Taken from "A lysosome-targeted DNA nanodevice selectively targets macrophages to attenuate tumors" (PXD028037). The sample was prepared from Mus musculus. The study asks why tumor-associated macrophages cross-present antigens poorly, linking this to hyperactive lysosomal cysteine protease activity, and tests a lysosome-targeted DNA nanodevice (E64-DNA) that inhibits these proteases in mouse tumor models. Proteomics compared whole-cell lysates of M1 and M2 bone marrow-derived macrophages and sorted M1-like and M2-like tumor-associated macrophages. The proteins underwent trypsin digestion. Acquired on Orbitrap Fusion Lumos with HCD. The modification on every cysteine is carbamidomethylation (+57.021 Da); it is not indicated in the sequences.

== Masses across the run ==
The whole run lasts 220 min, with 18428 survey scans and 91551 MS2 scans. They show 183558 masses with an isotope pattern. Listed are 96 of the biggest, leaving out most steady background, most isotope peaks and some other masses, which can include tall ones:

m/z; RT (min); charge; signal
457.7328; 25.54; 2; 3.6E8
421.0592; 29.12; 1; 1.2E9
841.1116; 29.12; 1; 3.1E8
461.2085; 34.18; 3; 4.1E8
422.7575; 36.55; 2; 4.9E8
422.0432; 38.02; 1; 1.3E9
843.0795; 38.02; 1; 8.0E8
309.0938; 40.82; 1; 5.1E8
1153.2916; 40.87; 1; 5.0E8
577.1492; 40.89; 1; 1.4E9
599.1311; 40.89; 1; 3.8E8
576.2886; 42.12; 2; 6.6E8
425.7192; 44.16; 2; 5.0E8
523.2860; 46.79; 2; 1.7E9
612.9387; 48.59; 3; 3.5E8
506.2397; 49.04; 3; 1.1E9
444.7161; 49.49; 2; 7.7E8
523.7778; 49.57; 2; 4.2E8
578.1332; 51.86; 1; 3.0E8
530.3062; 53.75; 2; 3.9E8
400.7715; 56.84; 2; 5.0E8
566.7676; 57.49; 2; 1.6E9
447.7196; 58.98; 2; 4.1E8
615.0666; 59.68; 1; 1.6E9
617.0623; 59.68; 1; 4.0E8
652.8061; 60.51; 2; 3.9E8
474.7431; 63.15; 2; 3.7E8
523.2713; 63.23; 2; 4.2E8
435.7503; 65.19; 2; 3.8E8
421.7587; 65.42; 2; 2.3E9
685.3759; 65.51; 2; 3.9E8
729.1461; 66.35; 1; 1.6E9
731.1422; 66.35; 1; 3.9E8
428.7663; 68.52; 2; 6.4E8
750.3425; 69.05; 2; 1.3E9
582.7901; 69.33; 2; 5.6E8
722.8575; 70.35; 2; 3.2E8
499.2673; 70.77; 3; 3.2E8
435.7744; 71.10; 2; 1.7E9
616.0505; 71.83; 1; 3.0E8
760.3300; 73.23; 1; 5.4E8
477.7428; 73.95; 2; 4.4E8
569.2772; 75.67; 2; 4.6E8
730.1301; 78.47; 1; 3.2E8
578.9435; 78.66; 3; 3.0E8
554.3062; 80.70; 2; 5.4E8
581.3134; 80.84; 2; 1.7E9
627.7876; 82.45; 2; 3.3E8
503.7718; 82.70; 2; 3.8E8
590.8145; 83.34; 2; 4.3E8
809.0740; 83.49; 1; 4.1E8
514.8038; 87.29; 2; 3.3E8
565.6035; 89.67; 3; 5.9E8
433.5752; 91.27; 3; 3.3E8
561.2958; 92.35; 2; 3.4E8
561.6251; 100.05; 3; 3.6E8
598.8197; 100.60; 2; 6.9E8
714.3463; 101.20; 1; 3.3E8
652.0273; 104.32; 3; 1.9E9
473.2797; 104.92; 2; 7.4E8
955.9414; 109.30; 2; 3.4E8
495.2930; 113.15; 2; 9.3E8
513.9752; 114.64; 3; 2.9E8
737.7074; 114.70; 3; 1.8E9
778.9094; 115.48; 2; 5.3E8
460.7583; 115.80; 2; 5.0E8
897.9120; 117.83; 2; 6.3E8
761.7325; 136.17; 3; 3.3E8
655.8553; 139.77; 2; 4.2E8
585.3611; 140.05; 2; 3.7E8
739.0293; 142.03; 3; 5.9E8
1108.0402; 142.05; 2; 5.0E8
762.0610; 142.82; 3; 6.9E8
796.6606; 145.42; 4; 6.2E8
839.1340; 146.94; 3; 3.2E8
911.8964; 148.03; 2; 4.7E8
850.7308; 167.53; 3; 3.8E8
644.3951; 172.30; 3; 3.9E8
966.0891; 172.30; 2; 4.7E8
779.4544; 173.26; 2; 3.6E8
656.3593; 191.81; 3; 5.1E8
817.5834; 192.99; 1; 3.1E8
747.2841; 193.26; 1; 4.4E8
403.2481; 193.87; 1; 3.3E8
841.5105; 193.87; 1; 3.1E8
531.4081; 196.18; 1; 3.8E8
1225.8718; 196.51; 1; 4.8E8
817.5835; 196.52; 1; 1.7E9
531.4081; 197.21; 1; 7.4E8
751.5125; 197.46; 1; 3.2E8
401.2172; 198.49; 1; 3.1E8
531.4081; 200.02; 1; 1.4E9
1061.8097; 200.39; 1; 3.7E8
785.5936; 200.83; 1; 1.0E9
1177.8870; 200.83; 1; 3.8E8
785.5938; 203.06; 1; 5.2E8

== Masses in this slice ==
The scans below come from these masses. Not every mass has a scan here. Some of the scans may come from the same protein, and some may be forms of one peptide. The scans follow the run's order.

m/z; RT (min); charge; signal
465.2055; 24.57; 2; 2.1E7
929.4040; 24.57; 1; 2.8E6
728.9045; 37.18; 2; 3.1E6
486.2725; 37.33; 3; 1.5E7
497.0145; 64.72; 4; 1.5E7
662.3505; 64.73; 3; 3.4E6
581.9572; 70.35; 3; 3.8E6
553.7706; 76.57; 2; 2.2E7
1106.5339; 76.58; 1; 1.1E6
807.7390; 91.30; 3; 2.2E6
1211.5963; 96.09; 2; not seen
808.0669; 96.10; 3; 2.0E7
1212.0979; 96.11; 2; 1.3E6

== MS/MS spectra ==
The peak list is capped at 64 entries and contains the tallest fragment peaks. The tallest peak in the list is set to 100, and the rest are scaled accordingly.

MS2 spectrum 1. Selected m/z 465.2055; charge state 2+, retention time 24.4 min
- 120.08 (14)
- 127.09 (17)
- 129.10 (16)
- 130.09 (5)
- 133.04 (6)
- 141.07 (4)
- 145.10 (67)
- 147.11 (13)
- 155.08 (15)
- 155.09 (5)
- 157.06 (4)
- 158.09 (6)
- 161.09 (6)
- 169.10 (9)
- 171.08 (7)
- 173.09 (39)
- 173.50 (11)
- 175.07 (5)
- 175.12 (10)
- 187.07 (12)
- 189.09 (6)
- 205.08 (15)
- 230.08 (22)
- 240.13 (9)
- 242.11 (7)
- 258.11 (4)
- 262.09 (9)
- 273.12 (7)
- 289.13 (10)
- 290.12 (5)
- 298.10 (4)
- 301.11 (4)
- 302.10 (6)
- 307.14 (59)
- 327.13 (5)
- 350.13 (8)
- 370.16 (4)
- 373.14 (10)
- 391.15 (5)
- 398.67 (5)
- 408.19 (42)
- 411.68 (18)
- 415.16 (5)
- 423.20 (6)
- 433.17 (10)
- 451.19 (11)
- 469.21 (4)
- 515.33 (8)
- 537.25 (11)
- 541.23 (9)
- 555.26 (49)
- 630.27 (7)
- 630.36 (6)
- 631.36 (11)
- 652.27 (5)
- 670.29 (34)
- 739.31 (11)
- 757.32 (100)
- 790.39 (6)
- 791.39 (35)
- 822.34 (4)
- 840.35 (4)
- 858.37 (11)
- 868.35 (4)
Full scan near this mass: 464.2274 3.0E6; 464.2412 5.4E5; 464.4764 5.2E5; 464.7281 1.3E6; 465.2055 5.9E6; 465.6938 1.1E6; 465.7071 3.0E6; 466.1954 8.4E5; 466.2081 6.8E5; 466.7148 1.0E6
Likeliest peptide: ATSDFTCK (confidence 0.99)
From: Nitric oxide synthase, inducible (Nos2, P29477)
What each peak is: 757.32 (y6); 145.10 (a2); 307.14 (y2); 555.26 (y4); 408.19 (y3); 173.09 (b2); 670.29 (y5); 129.10 (y1-H2O); 155.08 (b2-H2O); 120.08 (immonium F); 147.11 (y1); 858.37 (y7); 739.31 (y6-H2O); 537.25 (y4-H2O); 451.19 (int. TSDF); 289.13 (y2-H2O); 262.09 (int. TC); 350.13 (int. SDF); 242.11 (b3-H2O); 171.08 (int. TS-H2O); 189.09 (int. TS); 133.04 (immonium C(cam)); 161.09 (int. TS-CO); 130.09 (y1-NH3); 327.13 (y5-NH3^2); 290.12 (y2-NH3); 652.27 (y5-H2O); 840.35 (y7-H2O); 370.16 (y6-H2O^2)

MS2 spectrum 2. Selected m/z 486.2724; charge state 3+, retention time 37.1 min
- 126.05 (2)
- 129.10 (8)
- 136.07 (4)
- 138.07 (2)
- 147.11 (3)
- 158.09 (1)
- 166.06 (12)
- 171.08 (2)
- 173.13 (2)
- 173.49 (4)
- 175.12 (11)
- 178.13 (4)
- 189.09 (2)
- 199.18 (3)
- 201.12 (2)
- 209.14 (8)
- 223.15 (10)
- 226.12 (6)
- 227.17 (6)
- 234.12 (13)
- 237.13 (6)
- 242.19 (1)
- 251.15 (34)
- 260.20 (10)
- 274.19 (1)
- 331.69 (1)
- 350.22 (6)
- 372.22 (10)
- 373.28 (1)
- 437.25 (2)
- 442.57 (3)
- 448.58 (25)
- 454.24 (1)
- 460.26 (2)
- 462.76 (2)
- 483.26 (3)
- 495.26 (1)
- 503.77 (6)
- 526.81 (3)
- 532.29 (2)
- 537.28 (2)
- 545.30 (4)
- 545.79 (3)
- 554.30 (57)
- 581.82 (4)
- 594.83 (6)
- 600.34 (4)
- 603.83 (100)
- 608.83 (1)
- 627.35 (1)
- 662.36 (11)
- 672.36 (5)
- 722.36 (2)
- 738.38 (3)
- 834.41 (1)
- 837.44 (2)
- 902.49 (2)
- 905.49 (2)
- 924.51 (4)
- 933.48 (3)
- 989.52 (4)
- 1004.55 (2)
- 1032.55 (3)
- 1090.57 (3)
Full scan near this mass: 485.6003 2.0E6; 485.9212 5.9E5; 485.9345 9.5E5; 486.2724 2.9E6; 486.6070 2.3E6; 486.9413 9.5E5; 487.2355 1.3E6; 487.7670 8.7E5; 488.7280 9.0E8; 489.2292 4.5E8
Likeliest peptide: LHVTSTRPQYVR (confidence 0.99)
From: Nitric oxide synthase, inducible (Nos2, P29477)
What each peak is: 603.83 (y10^2); 554.30 (y9^2); 251.15 (b2); 448.58 (y11^3); 175.12 (y1); 662.36 (y5); 223.15 (a2); 209.14 (int. HV-CO); 503.77 (y8^2); 350.22 (b3); 237.13 (int. HV); 594.83 (y10-H2O^2); 226.12 (int. PQ); 672.36 (y11^2); 545.30 (y9-H2O^2); 989.52 (y8-NH3); 136.07 (immonium Y); 1090.57 (y9-NH3); 171.08 (int. TS-H2O); 902.49 (y7-NH3); 201.12 (int. VT); 437.25 (y3); 173.13 (int. VT-CO); 189.09 (int. TS); 460.26 (y7^2); 158.09 (y1-NH3); 274.19 (y2); 495.26 (y8-NH3^2); 331.69 (y5^2)

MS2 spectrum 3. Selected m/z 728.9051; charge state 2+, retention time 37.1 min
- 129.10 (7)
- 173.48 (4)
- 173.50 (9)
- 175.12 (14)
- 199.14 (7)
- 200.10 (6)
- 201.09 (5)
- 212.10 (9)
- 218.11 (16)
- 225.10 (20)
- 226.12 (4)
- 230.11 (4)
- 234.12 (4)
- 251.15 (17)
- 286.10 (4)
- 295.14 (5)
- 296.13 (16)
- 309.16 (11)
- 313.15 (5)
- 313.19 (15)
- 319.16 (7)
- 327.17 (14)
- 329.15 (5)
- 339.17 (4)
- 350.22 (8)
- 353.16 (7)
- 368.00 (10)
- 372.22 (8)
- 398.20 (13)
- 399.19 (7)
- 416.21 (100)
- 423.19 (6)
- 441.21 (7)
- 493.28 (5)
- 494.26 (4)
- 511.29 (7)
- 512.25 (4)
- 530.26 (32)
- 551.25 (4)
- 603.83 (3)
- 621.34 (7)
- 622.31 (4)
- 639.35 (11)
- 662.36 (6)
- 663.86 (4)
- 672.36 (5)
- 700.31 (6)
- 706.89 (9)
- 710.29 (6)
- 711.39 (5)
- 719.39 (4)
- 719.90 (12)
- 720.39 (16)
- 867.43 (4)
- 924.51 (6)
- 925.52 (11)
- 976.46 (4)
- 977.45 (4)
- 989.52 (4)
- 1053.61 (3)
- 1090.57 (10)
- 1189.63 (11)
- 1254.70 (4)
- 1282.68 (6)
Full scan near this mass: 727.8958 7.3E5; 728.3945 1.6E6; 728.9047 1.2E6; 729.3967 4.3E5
Same neutral mass as scan 2, in a different charge state and at about the same time. Shared peaks include scan 2's b2, b3, y1, y5, y10^2 and y11^2.
Likeliest peptide: LHVTSTRPQYVR (confidence 0.99)
From: Nitric oxide synthase, inducible (Nos2, P29477)
What each peak is: 251.15 (b2); 720.39 (prec-NH3^2); 175.12 (y1); 719.90 (prec-H2O^2); 639.35 (b6); 1189.63 (y10-NH3); 1090.57 (y9-NH3); 350.22 (b3); 621.34 (b6-H2O); 1282.68 (b11); 662.36 (y5); 672.36 (y11^2); 1254.70 (a11); 989.52 (y8-NH3); 603.83 (y10^2)

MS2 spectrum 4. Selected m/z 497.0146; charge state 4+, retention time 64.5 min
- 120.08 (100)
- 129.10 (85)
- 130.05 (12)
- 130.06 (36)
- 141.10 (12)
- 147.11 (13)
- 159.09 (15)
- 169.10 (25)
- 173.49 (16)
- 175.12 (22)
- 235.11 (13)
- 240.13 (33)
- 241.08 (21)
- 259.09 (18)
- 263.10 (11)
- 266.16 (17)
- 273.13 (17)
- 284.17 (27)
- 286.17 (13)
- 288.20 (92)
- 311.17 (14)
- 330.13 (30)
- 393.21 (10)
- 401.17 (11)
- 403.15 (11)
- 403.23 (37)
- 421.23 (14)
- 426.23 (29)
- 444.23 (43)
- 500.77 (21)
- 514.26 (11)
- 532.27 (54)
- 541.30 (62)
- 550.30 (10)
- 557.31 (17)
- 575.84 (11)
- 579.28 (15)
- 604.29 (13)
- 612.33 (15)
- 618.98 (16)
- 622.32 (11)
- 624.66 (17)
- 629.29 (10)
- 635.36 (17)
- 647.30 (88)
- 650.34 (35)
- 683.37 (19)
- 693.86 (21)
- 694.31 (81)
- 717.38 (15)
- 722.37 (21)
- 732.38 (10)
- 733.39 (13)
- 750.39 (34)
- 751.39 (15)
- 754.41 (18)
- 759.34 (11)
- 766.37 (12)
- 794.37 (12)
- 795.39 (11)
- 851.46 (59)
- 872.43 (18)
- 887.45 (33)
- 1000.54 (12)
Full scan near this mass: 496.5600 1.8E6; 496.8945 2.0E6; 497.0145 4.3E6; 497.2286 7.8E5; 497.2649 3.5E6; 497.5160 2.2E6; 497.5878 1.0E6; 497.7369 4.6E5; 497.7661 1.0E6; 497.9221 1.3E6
Likeliest peptide: IKNWGSGEILHDTLHHK (confidence 0.99)
From: Nitric oxide synthase, inducible (Nos2, P29477)
What each peak is: 129.10 (y1-H2O); 444.23 (y7^2); 650.34 (y11^2); 750.39 (y6); 887.45 (y7); 284.17 (y2); 722.37 (y13^2); 500.77 (y8^2); 693.86 (y12^2); 872.43 (b8); 635.36 (y5); 624.66 (y16^3); 557.31 (y9^2); 266.16 (y2-H2O); 159.09 (immonium W); 421.23 (y3); 147.11 (y1); 1000.54 (y8); 732.38 (y6-H2O)

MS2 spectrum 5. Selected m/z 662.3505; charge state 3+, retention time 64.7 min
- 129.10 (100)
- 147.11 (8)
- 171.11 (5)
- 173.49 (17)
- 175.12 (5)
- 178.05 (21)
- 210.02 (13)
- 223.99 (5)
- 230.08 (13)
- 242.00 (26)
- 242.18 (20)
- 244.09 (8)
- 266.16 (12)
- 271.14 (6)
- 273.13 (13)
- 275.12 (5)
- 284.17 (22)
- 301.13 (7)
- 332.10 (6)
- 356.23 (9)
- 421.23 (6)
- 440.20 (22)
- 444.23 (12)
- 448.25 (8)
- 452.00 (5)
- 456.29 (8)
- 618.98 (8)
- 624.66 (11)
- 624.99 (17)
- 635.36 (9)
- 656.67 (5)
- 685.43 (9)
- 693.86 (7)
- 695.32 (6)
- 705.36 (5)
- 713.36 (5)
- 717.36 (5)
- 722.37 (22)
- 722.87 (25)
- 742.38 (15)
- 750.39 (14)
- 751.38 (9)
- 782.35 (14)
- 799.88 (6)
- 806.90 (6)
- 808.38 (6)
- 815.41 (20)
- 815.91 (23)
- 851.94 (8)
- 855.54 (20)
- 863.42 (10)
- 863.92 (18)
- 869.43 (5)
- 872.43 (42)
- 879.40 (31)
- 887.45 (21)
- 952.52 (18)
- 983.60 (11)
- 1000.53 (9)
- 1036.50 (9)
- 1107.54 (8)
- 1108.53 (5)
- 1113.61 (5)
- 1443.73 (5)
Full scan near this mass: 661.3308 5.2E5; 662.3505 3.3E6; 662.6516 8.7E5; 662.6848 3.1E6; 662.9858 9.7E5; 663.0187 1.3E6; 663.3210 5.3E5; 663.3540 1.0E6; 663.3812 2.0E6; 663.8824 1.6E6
Same neutral mass as scan 4, at another charge and at about the same time. Shared peaks include scan 4's y5, y6, y7, y7^2, y8, y12^2, y13^2 and y16^3.
Likeliest peptide: IKNWGSGEILHDTLHHK (confidence 0.99)
From: Nitric oxide synthase, inducible (Nos2, P29477)
What each peak is: 129.10 (y1-H2O); 872.43 (b8); 722.87 (y13^2+i); 815.91 (y14^2+i); 722.37 (y13^2); 284.17 (y2); 887.45 (y7); 815.41 (y14^2); 242.18 (b2); 863.92 (y15-NH3^2); 624.99 (y16^3+i); 750.39 (y6); 444.23 (y7^2); 266.16 (y2-H2O); 624.66 (y16^3); 863.42 (y15-H2O^2); 356.23 (b3); 1000.53 (y8); 635.36 (y5); 147.11 (y1); 693.86 (y12^2); 806.90 (y14-NH3^2); 421.23 (y3); 713.36 (y13-H2O^2); 869.43 (y7-H2O); 717.36 (b13-H2O^2); 1443.73 (y13); 656.67 (prec-NH3^3); 1113.61 (y9)
Further peaks fit a co-eluting peptide: VASVAHSAPSEAPSCSPFGK, 3+, precursor 662.65. Ions: 171.11 (b2); 448.25 (y4); 695.32 (y6); 782.35 (y7); 879.40 (y8); 1036.50 (b11); 1107.54 (b12)

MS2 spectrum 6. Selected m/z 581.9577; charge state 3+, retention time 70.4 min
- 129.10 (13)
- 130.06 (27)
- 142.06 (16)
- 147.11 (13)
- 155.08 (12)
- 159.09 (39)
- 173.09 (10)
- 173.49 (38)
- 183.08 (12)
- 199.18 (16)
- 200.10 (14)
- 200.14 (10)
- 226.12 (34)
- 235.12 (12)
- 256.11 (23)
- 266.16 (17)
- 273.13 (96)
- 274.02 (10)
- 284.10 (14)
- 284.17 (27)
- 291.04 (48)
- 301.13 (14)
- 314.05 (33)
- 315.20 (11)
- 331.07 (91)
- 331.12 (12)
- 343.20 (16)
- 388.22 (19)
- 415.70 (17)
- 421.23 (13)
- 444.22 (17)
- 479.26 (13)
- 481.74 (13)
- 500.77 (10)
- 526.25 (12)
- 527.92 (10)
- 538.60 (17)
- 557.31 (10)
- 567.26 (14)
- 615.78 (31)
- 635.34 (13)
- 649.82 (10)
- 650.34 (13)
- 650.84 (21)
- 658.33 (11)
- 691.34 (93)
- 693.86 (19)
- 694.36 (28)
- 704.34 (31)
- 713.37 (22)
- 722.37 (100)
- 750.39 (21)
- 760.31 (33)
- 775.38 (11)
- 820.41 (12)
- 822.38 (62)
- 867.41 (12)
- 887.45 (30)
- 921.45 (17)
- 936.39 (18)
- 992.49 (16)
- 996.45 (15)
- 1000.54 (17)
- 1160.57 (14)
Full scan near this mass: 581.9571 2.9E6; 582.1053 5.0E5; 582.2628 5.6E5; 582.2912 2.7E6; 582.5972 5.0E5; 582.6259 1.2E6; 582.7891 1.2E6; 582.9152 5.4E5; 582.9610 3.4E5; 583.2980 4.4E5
Relative to scan 4, the neutral mass is about 241.18 Da lighter. The peaks in common include that scan's y7, y7^2, y8, y8^2, y9^2, y11^2, y12^2 and y13^2.
Likeliest peptide: NWGSGEILHDTLHHK (confidence 0.99)
From: Nitric oxide synthase, inducible (Nos2, P29477)
What each peak is: 722.37 (y13^2); 273.13 (a2); 159.09 (immonium W); 887.45 (y7); 694.36 (y12^2+i); 284.17 (y2); 713.37 (y13-H2O^2); 750.39 (y6); 693.86 (y12^2); 1000.54 (y8); 266.16 (y2-H2O); 444.22 (y7^2); 284.10 (b2-NH3); 301.13 (b2); 650.34 (y11^2); 421.23 (y3); 129.10 (y1-H2O); 147.11 (y1); 331.12 (int. GSGE); 557.31 (y9^2); 500.77 (y8^2)
Further peaks fit a co-eluting peptide: ATAVMPDGQFK, 2+, precursor 582.79. Ions: 173.09 (b2); 343.20 (b4); 479.26 (y4); 691.34 (y6); 822.38 (y7); 921.45 (y8); 992.49 (y9)

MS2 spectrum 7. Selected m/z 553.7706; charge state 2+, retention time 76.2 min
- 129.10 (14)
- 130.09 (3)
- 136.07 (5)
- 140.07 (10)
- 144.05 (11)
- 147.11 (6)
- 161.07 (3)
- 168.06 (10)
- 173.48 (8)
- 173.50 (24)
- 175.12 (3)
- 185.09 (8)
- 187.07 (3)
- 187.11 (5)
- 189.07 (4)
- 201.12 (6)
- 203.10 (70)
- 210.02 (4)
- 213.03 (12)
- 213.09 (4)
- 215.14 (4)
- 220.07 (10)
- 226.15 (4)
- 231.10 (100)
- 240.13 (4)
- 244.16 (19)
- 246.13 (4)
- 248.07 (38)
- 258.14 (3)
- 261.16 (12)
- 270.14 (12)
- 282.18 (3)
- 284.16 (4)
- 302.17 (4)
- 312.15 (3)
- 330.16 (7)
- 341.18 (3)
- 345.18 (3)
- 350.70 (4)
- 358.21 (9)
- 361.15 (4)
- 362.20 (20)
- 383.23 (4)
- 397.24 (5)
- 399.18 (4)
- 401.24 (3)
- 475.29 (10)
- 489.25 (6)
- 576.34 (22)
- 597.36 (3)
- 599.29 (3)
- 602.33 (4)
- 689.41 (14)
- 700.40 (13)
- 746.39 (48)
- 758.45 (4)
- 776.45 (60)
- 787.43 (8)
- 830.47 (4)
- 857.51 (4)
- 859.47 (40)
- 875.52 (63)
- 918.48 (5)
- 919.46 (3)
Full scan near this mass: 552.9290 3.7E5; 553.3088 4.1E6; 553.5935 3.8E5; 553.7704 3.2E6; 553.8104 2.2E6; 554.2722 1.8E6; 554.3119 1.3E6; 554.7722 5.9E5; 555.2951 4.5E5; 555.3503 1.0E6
Likeliest peptide: SCLGSIMNPK (confidence 0.99)
From: Nitric oxide synthase, inducible (Nos2, P29477)
What each peak is: 746.39 (y7); 859.47 (y8); 248.07 (b2); 244.16 (y2); 129.10 (y1-H2O); 220.07 (a2); 358.21 (y3); 147.11 (y1); 489.25 (y4); 361.15 (b3); 240.13 (int. LGS-H2O); 226.15 (y2-H2O); 602.33 (y5); 341.18 (y3-NH3); 130.09 (y1-NH3); 258.14 (int. LGS)
Further peaks fit a co-eluting peptide: TEVSLTLTNK, 2+, precursor 553.31. Ions: 231.10 (b2); 261.16 (y2); 330.16 (b3); 362.20 (y3); 475.29 (y4); 576.34 (y5); 776.45 (y7); 875.52 (y8)

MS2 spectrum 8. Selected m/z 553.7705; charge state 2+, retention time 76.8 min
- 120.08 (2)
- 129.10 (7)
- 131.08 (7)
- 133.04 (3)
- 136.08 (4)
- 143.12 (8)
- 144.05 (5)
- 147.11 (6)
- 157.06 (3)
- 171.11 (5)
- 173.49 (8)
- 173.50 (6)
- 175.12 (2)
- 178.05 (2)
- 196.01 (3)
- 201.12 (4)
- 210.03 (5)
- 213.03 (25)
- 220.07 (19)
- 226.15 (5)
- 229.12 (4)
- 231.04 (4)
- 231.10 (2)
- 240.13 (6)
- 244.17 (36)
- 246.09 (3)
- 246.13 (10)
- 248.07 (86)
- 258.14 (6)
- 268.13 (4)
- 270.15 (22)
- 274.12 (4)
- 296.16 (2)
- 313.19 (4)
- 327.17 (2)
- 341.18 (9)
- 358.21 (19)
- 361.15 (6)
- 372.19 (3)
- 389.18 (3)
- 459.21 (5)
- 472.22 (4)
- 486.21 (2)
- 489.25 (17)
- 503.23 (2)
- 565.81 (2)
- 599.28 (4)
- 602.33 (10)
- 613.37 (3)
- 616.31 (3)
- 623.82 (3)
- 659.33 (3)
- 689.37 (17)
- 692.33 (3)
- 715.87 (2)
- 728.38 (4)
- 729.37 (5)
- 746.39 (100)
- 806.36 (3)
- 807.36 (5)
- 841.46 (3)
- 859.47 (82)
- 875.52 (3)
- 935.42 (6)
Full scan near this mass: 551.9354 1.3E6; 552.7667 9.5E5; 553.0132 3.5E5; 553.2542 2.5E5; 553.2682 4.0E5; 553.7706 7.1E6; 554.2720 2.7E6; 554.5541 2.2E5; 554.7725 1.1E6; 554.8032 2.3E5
The same precursor as scan 7. Shared peaks include scan 7's b3, y1, y2, y3, y4, y5, y7 and y8.
Likeliest peptide: SCLGSIMNPK (confidence 0.99)
From: Nitric oxide synthase, inducible (Nos2, P29477)
What each peak is: 746.39 (y7); 248.07 (b2); 859.47 (y8); 244.17 (y2); 220.07 (a2); 358.21 (y3); 489.25 (y4); 689.37 (y6); 602.33 (y5); 246.13 (int. CL-CO); 341.18 (y3-NH3); 143.12 (int. LG-CO); 129.10 (y1-H2O); 240.13 (int. LGS-H2O); 361.15 (b3); 258.14 (int. LGS); 147.11 (y1); 226.15 (y2-H2O); 171.11 (int. LG); 728.38 (y7-H2O); 472.22 (y4-NH3); 201.12 (int. SI); 274.12 (int. CL); 841.46 (y8-H2O); 133.04 (immonium C(cam)); 389.18 (int. GSIM); 246.09 (int. MN)

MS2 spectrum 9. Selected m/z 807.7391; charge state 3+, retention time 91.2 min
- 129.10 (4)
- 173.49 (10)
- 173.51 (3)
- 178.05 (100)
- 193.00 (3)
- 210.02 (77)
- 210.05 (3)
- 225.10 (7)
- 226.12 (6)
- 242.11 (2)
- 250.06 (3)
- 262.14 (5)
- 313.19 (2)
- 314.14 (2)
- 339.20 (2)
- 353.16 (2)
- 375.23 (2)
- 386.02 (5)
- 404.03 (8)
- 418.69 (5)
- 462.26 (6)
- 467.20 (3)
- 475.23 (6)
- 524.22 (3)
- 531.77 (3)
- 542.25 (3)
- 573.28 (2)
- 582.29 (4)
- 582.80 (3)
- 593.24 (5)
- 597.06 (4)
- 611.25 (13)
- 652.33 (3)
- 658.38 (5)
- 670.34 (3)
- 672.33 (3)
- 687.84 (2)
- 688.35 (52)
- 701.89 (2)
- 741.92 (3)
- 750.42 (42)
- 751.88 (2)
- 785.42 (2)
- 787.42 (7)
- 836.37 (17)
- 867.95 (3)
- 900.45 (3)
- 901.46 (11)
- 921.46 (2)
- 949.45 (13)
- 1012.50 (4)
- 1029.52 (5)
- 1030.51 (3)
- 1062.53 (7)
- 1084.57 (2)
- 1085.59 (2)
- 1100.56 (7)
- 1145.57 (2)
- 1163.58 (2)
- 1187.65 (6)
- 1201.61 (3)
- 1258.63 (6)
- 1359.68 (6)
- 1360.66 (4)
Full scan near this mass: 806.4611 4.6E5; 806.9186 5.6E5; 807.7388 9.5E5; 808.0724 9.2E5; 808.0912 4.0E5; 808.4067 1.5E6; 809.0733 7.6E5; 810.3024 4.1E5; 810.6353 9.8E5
Likeliest peptide: SHQNGSPQLLTGTAQNVPESLDK (confidence 0.99)
From: Nitric oxide synthase, inducible (Nos2, P29477)
What each peak is: 688.35 (y6); 836.37 (b8); 611.25 (b6); 949.45 (b9); 901.46 (y8); 1062.53 (b10); 787.42 (y7); 225.10 (b2); 1100.56 (y10); 475.23 (b9^2); 1258.63 (y12); 462.26 (y4); 226.12 (int. PQ); 1359.68 (y13); 593.24 (b6-H2O); 1029.52 (y9); 418.69 (b8^2); 262.14 (y2); 1012.50 (y9-NH3); 582.29 (b11^2); 129.10 (y1-H2O); 542.25 (int. PESLD); 531.77 (b10^2); 652.33 (b13-H2O^2); 670.34 (y6-H2O); 524.22 (b5); 467.20 (b4); 1201.61 (y11); 353.16 (b3); 242.11 (int. GSP); 1163.58 (b11); 375.23 (y3); 687.84 (b14-H2O^2); 1145.57 (b11-H2O); 339.20 (int. PQL); 921.46 (a9); 314.14 (int. PES); 751.88 (b15-H2O^2)

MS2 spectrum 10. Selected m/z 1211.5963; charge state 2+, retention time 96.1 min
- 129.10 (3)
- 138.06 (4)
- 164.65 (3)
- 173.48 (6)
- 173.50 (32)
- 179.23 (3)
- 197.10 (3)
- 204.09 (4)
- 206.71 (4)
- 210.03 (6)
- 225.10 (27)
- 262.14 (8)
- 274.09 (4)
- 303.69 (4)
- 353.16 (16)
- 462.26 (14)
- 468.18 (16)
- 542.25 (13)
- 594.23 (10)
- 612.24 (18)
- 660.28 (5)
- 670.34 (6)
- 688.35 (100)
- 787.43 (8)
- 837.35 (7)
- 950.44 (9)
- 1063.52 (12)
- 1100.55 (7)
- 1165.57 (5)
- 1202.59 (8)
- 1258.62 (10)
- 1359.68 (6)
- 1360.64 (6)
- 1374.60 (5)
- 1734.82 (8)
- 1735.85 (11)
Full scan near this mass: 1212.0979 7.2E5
Compared with scan 9, this peptide measures about 0.98 Da heavier. Recurring here: scan 9's b3, y2, y4, y6, y7, y10, y12 and y13. Moved by the same mass: that scan's b4 to 468.18, b6 to 612.24, b8 to 837.35, b9 to 950.44, b10 to 1063.52.
Likeliest peptide: SHQN[Deamidated]GSPQLLTGTAQNVPESLDK (confidence 0.99)
From: Nitric oxide synthase, inducible (Nos2, P29477)
What each peak is: 688.35 (y6); 225.10 (b2); 612.24 (b6); 468.18 (b4); 353.16 (b3); 462.26 (y4); 542.25 (int. PESLD); 1063.52 (b10); 594.23 (b6-H2O); 1258.62 (y12); 950.44 (b9); 1734.82 (b17); 262.14 (y2); 787.43 (y7); 1202.59 (prec-H2O^2); 1100.55 (y10); 837.35 (b8); 1359.68 (y13); 670.34 (y6-H2O); 129.10 (y1-H2O); 197.10 (a2)

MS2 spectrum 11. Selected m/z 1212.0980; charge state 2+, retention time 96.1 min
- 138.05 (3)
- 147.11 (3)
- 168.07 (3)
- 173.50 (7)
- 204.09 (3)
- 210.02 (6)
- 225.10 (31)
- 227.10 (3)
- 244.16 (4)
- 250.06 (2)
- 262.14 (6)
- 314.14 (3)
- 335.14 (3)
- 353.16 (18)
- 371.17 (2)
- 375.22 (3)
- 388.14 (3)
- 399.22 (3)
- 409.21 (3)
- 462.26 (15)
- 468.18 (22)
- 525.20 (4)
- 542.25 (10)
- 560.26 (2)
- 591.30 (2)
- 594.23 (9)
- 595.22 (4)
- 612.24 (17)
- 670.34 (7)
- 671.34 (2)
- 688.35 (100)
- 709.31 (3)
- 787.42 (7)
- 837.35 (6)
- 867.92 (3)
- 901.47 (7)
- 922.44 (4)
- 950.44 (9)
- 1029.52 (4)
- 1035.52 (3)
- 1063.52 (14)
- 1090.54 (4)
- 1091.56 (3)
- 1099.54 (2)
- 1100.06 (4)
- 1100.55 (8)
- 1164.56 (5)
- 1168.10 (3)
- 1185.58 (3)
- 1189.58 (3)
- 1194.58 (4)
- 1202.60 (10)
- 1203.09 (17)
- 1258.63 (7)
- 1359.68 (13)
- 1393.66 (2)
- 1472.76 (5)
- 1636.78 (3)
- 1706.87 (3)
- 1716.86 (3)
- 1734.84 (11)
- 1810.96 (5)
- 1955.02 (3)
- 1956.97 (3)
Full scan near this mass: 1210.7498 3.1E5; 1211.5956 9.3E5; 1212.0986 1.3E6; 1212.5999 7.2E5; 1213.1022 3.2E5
Likeliest peptide: SHQN[Deamidated]GSPQLLTGTAQNVPESLDK via the M+1 peak (confidence 0.90)
From: Nitric oxide synthase, inducible (Nos2, P29477)
What each peak is: 688.35 (y6); 225.10 (b2); 468.18 (b4); 353.16 (b3); 1203.09 (prec-NH3^2); 612.24 (b6); 462.26 (y4); 1063.52 (b10); 1359.68 (y13); 1734.84 (b17); 1202.60 (prec-H2O^2); 542.25 (int. PESLD); 950.44 (b9); 594.23 (b6-H2O); 1100.55 (y10); 901.47 (y8); 1258.63 (y12); 670.34 (y6-H2O); 787.42 (y7); 262.14 (y2); 837.35 (b8); 1164.56 (b11); 1810.96 (y17); 1472.76 (y14); 1100.06 (y21^2+i); 525.20 (b5); 922.44 (a9); 1090.54 (y21-H2O^2); 1029.52 (y9); 595.22 (b6-NH3); 375.22 (y3); 867.92 (b17^2); 314.14 (int. PES); 1955.02 (y19); 227.10 (int. PE); 335.14 (b3-H2O); 147.11 (y1); 1168.10 (y22^2); 1035.52 (y20^2); 1099.54 (y21^2); 1393.66 (b14); 591.30 (y5); 671.34 (y6-NH3)

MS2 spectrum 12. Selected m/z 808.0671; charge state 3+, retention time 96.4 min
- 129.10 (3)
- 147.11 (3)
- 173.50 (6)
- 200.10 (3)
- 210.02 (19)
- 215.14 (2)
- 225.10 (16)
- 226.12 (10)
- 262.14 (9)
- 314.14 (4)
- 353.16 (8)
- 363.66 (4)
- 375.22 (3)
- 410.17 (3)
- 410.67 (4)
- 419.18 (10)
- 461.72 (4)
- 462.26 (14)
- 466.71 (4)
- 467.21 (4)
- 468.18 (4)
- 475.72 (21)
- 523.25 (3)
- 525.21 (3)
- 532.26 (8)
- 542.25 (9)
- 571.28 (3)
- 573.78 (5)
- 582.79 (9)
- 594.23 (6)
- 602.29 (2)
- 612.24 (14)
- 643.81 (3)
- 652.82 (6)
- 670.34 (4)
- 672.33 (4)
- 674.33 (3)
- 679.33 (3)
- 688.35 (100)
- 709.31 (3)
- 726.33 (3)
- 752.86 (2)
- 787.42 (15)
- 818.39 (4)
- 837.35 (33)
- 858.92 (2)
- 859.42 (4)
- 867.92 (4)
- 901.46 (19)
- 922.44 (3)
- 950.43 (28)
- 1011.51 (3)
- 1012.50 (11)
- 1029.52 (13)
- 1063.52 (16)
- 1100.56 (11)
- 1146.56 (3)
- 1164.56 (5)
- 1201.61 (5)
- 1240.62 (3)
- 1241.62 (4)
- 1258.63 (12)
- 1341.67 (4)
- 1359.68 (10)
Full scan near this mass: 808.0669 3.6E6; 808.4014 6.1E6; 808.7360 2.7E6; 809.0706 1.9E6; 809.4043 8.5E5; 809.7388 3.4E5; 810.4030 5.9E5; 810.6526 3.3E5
Same neutral mass as scan 10, in a different charge state and at about the same time. Shared peaks include that scan's b10, y2, y4, y6, y7, y10, y12 and y13.
Likeliest peptide: SHQN[Deamidated]GSPQLLTGTAQNVPESLDK (confidence 0.98)
From: Nitric oxide synthase, inducible (Nos2, P29477)
What each peak is: 688.35 (y6); 837.35 (b8); 950.43 (b9); 475.72 (b9^2); 901.46 (y8); 225.10 (b2); 1063.52 (b10); 787.42 (y7); 462.26 (y4); 612.24 (b6); 1029.52 (y9); 1258.63 (y12); 1012.50 (y9-NH3); 1100.56 (y10); 226.12 (int. PQ); 1359.68 (y13); 419.18 (b8^2); 582.79 (b11^2); 542.25 (int. PESLD); 262.14 (y2); 353.16 (b3); 532.26 (b10^2); 594.23 (b6-H2O); 652.82 (b13-H2O^2); 1164.56 (b11); 1201.61 (y11); 573.78 (b11-H2O^2); 867.92 (b17^2); 1341.67 (y13-H2O); 1241.62 (y12-H2O+i); 467.21 (b9-NH3^2); 466.71 (b9-H2O^2); 670.34 (y6-H2O); 468.18 (b4); 818.39 (b16^2); 859.42 (b17-H2O^2+i); 410.67 (b8-NH3^2); 1240.62 (y12-H2O); 375.22 (y3); 922.44 (a9); 200.10 (int. AQ); 147.11 (y1); 1011.51 (y9-H2O); 523.25 (b10-H2O^2); 1146.56 (b11-H2O); 129.10 (y1-H2O); 410.17 (b8-H2O^2); 525.21 (b5); 858.92 (b17-H2O^2); 752.86 (b15-NH3^2); 215.14 (int. LT); 602.29 (b12-H2O^2)

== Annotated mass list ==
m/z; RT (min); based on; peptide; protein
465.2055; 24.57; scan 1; ATSDFTCK; Nos2
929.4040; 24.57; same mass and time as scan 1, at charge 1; ATSDFTCK; Nos2
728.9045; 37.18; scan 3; LHVTSTRPQYVR; Nos2
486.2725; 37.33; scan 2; LHVTSTRPQYVR; Nos2
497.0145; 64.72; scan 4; IKNWGSGEILHDTLHHK; Nos2
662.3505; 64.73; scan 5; IKNWGSGEILHDTLHHK; Nos2
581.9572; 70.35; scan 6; NWGSGEILHDTLHHK; Nos2
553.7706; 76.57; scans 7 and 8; SCLGSIMNPK; Nos2
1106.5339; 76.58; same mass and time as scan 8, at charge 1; SCLGSIMNPK; Nos2
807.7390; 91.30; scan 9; SHQNGSPQLLTGTAQNVPESLDK; Nos2
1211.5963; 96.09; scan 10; SHQN[Deamidated]GSPQLLTGTAQNVPESLDK; Nos2
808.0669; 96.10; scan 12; SHQN[Deamidated]GSPQLLTGTAQNVPESLDK; Nos2
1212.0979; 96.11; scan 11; SHQN[Deamidated]GSPQLLTGTAQNVPESLDK via the M+1 peak; Nos2

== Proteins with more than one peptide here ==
- Scans 1, 2, 3, 4, 5, 6, 7, 8, 9, 10, 11 and 12: 6 peptides of Nitric oxide synthase, inducible (Nos2, P29477). These scans cover residues 46-105 and 108-117 of its 1144 residues.